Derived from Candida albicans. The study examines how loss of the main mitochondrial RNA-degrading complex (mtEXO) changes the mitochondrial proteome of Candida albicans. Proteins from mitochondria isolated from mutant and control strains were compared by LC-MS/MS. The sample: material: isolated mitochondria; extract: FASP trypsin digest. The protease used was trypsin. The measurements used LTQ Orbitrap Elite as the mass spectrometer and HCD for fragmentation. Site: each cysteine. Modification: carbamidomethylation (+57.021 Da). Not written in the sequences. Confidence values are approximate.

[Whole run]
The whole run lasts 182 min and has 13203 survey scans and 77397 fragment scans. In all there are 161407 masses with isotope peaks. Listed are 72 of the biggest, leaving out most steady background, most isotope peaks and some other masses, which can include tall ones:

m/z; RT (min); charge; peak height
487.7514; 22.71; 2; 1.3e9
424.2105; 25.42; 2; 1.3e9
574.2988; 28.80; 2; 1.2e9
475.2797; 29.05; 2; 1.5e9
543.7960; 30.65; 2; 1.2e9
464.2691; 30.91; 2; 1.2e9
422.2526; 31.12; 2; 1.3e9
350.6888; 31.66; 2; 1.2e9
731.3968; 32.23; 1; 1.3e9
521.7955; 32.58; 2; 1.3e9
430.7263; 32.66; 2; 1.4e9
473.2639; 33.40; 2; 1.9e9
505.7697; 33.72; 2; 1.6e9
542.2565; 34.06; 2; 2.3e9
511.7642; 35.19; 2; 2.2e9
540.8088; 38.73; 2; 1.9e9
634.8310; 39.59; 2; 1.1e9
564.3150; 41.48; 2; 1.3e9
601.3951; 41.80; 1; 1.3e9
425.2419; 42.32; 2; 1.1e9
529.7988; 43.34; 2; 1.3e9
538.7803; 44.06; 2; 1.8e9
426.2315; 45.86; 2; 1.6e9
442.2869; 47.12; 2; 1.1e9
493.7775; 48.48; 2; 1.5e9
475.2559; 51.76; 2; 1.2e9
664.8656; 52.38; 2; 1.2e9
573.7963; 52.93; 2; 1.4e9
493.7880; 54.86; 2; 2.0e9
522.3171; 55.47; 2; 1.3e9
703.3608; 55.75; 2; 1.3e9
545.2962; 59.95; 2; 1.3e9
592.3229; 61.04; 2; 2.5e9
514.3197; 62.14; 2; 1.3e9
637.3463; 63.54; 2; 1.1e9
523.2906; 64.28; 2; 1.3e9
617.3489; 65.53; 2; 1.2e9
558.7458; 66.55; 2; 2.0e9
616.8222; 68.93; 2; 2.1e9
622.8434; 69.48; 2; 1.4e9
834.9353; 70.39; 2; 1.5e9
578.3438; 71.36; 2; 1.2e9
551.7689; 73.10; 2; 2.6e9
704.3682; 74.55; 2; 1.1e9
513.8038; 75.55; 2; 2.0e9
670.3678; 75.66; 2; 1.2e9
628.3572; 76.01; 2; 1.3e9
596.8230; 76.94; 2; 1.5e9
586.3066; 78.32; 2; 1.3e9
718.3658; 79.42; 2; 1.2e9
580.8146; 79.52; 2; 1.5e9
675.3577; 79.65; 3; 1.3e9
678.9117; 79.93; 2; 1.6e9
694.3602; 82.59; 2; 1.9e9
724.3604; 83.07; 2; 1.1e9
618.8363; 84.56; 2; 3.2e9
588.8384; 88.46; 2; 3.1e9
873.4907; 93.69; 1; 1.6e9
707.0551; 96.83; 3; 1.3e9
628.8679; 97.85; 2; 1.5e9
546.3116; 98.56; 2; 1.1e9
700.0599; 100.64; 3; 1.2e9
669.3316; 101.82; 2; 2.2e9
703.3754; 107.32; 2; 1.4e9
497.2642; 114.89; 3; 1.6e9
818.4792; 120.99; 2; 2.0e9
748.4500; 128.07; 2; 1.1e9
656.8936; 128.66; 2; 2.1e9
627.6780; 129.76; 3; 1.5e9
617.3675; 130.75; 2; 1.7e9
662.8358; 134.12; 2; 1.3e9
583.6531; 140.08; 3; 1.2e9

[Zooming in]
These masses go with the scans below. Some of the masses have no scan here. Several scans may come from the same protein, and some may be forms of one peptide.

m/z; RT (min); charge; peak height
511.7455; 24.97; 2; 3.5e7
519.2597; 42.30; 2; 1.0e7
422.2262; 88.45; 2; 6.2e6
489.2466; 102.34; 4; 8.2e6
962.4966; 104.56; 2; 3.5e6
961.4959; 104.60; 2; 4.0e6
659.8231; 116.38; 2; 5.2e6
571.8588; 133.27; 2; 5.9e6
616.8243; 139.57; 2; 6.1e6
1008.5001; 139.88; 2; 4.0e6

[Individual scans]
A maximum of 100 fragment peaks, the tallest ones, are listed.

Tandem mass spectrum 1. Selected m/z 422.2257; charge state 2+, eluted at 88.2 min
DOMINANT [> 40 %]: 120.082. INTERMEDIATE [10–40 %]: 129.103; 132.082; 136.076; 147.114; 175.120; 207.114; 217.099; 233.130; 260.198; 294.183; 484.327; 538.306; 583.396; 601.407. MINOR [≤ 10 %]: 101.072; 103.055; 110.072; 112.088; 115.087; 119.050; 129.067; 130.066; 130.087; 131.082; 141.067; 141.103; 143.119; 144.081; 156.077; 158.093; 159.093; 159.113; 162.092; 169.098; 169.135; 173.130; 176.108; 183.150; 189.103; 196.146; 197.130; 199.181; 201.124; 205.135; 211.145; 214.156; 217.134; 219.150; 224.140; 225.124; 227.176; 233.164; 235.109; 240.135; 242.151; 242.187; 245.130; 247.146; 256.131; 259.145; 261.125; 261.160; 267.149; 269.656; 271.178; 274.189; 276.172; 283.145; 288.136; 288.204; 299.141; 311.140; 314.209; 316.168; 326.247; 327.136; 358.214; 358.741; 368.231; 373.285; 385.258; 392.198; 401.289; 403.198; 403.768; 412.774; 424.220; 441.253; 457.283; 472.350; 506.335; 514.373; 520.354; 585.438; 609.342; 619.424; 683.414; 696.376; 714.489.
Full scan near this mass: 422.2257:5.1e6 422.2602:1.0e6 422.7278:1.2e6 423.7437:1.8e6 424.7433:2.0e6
Proposed sequence: FSAPFFK (very strong, 99%)
Matched peaks: 147.11 (y1+), 294.18 (y2+), 441.25 (y3+), 538.31 (y4+), 269.66 (y4++), 609.34 (y5+), 696.38 (y6+), 235.11 (b2+), 403.20 (b4+), 129.10 (y1-H2O+), 130.09 (y1-NH3+), 276.17 (y2-H2O+), 217.10 (b2-H2O+), 288.14 (b3-H2O+), 207.11 (a2+), 256.13 (internal SAP), 316.17 (internal APF), 392.20 (internal PFF), 120.08 (immonium F)

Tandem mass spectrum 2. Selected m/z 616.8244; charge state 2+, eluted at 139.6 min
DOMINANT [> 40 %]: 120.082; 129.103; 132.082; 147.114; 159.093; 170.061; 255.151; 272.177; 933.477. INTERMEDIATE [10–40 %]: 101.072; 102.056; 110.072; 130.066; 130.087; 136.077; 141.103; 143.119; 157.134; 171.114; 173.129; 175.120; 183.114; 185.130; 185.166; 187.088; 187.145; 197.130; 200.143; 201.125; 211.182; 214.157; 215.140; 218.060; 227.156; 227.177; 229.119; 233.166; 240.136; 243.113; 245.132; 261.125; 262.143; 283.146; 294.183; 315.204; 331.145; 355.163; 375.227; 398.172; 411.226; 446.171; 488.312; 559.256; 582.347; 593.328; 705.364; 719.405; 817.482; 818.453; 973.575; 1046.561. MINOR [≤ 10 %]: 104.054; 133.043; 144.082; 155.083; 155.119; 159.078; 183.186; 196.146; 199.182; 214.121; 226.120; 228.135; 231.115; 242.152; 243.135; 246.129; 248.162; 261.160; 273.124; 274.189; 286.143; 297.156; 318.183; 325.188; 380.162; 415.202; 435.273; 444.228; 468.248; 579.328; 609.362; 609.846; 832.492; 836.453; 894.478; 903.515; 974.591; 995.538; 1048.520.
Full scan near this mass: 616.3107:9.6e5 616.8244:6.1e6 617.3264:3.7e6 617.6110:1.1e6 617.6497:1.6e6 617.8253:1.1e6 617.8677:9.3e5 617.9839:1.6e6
Proposed sequence: WIDLGCLLDK (very strong, 99%)
Matched peaks: 147.11 (y1+), 262.14 (y2+), 375.23 (y3+), 488.31 (y4+), 705.36 (y6+), 818.45 (y7+), 933.48 (y8+), 1046.56 (y9+), 415.20 (b3+), 129.10 (y1-H2O+), 130.09 (y1-NH3+), 272.18 (a2+), 286.14 (internal DLG), 331.15 (internal LGC), 444.23 (internal LGCL), 446.17 (internal DLGC), 133.04 (immonium C(cam)), 159.09 (immonium W)

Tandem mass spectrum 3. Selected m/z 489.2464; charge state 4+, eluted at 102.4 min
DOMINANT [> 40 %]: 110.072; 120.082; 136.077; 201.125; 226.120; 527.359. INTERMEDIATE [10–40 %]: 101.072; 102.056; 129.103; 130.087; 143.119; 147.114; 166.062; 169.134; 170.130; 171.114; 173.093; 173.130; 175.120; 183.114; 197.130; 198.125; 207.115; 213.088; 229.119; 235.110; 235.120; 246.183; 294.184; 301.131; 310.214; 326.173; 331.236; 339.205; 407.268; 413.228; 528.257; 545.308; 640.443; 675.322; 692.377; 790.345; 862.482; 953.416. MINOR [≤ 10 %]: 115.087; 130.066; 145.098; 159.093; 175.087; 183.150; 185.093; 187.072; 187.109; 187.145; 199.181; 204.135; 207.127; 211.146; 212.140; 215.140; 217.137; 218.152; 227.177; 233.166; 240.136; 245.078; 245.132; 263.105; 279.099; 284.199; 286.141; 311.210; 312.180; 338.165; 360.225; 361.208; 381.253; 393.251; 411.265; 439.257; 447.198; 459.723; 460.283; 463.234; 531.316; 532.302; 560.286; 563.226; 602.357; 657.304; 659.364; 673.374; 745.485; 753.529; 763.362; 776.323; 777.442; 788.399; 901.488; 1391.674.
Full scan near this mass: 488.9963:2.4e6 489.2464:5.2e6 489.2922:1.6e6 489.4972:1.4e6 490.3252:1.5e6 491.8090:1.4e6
Proposed sequence: VEVPHPDLLYDFDTHR as its M+1 isotope (very strong, 99%)
Matched peaks: 175.12 (y1+), 312.18 (y2+), 413.23 (y3+), 207.12 (y3++), 528.26 (y4+), 675.32 (y5+), 338.17 (y5++), 790.35 (y6+), 953.42 (y7+), 1391.67 (y11+), 229.12 (b2+), 659.36 (b6+), 657.30 (y5-H2O+), 201.13 (a2+), 326.17 (internal EVP), 439.26 (internal PDLL), 447.20 (internal PHPD), 463.23 (internal EVPH), 560.29 (internal PHPDL), 673.37 (internal PHPDLL), 102.06 (immonium E), 110.07 (immonium H), 120.08 (immonium F), 136.08 (immonium Y)

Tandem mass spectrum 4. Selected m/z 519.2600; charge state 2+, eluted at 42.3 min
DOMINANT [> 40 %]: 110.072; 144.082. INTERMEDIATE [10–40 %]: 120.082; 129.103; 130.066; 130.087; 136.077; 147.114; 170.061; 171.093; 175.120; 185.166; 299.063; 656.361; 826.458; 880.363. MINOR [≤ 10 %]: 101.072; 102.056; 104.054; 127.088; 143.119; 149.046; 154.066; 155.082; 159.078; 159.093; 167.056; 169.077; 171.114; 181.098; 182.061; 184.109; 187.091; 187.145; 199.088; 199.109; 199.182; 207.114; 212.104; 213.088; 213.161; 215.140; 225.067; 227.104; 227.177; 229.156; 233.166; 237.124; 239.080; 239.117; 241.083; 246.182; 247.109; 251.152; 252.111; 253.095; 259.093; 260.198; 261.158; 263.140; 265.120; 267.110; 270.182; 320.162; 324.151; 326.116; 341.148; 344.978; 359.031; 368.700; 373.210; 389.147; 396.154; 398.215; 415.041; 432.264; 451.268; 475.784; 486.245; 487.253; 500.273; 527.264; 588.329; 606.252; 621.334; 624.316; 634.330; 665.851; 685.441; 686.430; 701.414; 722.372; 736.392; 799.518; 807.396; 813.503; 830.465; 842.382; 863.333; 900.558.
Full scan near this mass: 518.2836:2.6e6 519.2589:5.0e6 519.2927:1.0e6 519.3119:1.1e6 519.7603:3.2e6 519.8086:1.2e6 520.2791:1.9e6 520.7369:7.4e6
Proposed sequence: no confident match

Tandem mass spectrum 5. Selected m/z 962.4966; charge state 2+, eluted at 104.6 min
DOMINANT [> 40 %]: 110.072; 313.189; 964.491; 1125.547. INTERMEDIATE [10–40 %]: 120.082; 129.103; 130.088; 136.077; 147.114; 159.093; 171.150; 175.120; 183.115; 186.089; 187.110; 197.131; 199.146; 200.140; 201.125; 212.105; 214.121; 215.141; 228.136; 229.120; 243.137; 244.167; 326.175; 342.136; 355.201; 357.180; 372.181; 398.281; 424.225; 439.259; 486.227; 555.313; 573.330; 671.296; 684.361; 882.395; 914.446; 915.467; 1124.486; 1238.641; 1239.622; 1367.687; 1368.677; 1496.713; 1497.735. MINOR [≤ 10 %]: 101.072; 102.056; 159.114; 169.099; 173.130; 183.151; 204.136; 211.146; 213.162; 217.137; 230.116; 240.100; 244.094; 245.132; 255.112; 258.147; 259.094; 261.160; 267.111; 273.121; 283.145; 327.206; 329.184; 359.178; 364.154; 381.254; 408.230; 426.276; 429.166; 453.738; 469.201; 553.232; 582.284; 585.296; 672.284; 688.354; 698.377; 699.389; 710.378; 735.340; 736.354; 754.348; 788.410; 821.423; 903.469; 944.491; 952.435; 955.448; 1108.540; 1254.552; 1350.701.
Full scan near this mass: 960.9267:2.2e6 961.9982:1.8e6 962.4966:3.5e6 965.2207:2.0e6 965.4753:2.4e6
Proposed sequence: VVNIEELPNPEDSIEPK as its M+2 isotope (very strong, 99%)
Matched peaks: 147.11 (y1+), 244.17 (y2+), 573.33 (y5+), 688.35 (y6+), 914.45 (y8+), 1125.55 (y10+), 1238.64 (y11+), 1367.69 (y12+), 1496.71 (y13+), 199.15 (b2+), 313.19 (b3+), 426.28 (b4+), 555.31 (b5+), 684.36 (b6+), 129.10 (y1-H2O+), 130.09 (y1-NH3+), 355.20 (y3-H2O+), 1108.54 (y10-NH3+), 171.15 (a2+), 398.28 (a4+), 327.21 (internal VNI), 357.18 (internal NIE), 372.18 (internal IEE), 429.17 (internal PEDS), 553.23 (internal PNPED), 671.30 (internal PEDSIE), 102.06 (immonium E)

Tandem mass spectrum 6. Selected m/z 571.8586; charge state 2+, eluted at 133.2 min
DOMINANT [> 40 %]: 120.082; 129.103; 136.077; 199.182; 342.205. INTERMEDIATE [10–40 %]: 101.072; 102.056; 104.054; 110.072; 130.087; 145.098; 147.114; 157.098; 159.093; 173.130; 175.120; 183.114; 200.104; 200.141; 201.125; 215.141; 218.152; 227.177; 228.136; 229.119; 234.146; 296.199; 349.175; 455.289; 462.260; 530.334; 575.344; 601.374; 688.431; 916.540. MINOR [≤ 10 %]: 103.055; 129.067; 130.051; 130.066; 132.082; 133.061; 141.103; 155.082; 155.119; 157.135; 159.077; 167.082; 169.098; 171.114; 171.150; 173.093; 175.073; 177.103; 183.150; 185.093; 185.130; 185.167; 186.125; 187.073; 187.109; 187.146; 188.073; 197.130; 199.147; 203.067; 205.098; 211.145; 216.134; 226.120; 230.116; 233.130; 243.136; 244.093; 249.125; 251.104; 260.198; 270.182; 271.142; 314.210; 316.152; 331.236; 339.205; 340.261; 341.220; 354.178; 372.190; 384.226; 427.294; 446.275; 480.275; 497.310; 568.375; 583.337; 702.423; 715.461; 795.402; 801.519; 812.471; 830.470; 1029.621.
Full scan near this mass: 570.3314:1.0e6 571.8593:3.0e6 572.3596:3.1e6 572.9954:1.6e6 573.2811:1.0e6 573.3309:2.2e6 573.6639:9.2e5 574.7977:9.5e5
Proposed sequence: LIDLLLLDSK (very strong, 99%)
Matched peaks: 147.11 (y1+), 234.15 (y2+), 349.18 (y3+), 462.26 (y4+), 575.34 (y5+), 688.43 (y6+), 801.52 (y7+), 916.54 (y8+), 1029.62 (y9+), 227.18 (b2+), 342.21 (b3+), 455.29 (b4+), 568.38 (b5+), 129.10 (y1-H2O+), 130.09 (y1-NH3+), 216.13 (y2-H2O+), 199.18 (a2+), 314.21 (a3+), 427.29 (a4+), 316.15 (internal LDS), 340.26 (internal LLL)

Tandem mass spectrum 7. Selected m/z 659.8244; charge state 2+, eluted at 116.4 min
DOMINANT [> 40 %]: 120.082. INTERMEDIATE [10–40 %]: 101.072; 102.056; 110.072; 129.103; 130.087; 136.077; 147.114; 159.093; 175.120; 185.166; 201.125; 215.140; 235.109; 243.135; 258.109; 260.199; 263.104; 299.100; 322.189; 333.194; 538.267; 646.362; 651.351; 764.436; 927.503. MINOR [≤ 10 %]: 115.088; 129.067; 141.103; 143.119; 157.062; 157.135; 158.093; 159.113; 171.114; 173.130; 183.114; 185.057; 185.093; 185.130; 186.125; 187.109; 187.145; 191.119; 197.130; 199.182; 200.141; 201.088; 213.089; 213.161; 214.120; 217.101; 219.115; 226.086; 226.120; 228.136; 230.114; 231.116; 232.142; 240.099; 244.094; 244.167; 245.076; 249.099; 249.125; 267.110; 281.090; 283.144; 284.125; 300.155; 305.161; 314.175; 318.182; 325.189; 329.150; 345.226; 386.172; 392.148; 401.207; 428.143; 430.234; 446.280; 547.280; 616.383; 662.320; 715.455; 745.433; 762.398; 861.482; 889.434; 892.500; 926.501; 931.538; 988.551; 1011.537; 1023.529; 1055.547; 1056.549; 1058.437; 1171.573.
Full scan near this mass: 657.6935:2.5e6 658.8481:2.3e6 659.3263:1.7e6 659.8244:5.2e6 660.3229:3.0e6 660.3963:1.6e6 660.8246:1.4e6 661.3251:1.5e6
Proposed sequence: FDEYLISEFR (very strong, 99%)
Matched peaks: 175.12 (y1+), 322.19 (y2+), 538.27 (y4+), 651.35 (y5+), 764.44 (y6+), 927.50 (y7+), 1056.55 (y8+), 1171.57 (y9+), 263.10 (b2+), 392.15 (b3+), 158.09 (y1-NH3+), 305.16 (y2-NH3+), 235.11 (a2+), 102.06 (immonium E), 120.08 (immonium F), 136.08 (immonium Y)

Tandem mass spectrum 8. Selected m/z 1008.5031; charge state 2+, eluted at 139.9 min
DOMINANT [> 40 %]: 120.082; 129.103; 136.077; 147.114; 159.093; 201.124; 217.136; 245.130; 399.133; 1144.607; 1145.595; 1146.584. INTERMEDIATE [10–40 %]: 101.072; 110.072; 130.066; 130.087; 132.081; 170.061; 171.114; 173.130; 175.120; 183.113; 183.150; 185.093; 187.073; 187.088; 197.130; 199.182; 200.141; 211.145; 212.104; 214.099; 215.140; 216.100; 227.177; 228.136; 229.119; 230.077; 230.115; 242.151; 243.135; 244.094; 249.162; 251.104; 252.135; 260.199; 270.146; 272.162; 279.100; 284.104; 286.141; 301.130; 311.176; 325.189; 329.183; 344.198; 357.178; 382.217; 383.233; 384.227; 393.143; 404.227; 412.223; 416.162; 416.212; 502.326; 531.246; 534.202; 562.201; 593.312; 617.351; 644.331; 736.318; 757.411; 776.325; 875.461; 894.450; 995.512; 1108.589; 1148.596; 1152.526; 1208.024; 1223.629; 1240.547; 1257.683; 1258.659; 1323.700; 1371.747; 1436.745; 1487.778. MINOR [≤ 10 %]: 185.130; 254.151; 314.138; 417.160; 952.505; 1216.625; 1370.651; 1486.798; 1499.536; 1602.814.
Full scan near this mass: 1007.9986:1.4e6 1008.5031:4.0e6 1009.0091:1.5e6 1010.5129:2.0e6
Proposed sequence: WNDYLTNLTNYDEIIK as its M+1 isotope (very strong, 98%)
Matched peaks: 147.11 (y1+), 260.20 (y2+), 502.33 (y4+), 617.35 (y5+), 894.45 (y7+), 995.51 (y8+), 1108.59 (y9+), 1323.70 (y11+), 1436.75 (y12+), 301.13 (b2+), 416.16 (b3+), 129.10 (y1-H2O+), 130.09 (y1-NH3+), 284.10 (b2-NH3+), 399.13 (b3-NH3+), 562.20 (b4-NH3+), 776.33 (b6-NH3+), 311.18 (internal LTN-H2O), 329.18 (internal LTN), 393.14 (internal NDY), 136.08 (immonium Y), 159.09 (immonium W)

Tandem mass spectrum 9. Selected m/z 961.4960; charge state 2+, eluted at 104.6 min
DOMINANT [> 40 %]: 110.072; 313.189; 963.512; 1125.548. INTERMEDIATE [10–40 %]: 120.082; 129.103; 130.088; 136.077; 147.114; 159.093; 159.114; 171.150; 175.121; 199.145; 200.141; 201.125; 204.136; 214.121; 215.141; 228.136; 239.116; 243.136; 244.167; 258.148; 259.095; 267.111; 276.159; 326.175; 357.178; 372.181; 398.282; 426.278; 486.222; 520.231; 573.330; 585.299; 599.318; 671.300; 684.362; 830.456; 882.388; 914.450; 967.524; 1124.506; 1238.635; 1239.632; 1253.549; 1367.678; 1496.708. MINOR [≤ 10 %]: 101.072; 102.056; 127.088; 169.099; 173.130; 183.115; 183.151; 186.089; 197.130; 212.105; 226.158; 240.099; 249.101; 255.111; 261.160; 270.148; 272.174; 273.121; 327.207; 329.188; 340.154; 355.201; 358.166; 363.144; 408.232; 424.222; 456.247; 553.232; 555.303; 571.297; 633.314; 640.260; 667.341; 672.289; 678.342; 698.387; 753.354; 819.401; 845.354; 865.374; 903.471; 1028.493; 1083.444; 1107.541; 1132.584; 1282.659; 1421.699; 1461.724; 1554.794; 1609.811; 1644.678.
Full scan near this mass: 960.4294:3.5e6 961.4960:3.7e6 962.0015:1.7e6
Proposed sequence: VVNIEELPNPEDSIEPK (very strong, 99%)
Matched peaks: 147.11 (y1+), 244.17 (y2+), 573.33 (y5+), 914.45 (y8+), 1028.49 (y9+), 1125.55 (y10+), 1238.64 (y11+), 1367.68 (y12+), 1496.71 (y13+), 1609.81 (y14+), 199.15 (b2+), 313.19 (b3+), 426.28 (b4+), 684.36 (b6+), 129.10 (y1-H2O+), 130.09 (y1-NH3+), 226.16 (y2-H2O+), 355.20 (y3-H2O+), 1107.54 (y10-H2O+), 667.34 (b6-NH3+), 171.15 (a2+), 398.28 (a4+), 327.21 (internal VNI), 357.18 (internal NIE), 372.18 (internal IEE), 456.25 (internal VNIE), 486.22 (internal NIEE), 553.23 (internal PNPED), 640.26 (internal PNPEDS), 102.06 (immonium E), 1239.63 (y11+ 13C)

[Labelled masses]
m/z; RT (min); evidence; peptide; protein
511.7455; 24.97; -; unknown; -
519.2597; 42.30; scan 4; unknown; -
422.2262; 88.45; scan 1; FSAPFFK; BEM2
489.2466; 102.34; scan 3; VEVPHPDLLYDFDTHR as its M+1 isotope; BEM2
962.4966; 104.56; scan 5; VVNIEELPNPEDSIEPK as its M+2 isotope; BEM2
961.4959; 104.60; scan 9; VVNIEELPNPEDSIEPK; BEM2
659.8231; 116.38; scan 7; FDEYLISEFR; BEM2
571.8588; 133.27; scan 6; LIDLLLLDSK; BEM2
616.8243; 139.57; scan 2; WIDLGCLLDK; BEM2
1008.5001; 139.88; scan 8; WNDYLTNLTNYDEIIK as its M+1 isotope; BEM2

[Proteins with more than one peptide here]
- Scans 1, 2, 3, 5, 6, 7, 8 and 9: 7 peptides of Bem2p (BEM2, Q5AGW7). These scans cover residues 381-403, 646-655, 793-808, 1095-1104, 1295-1304 and 1757-1773 of its 2252 residues.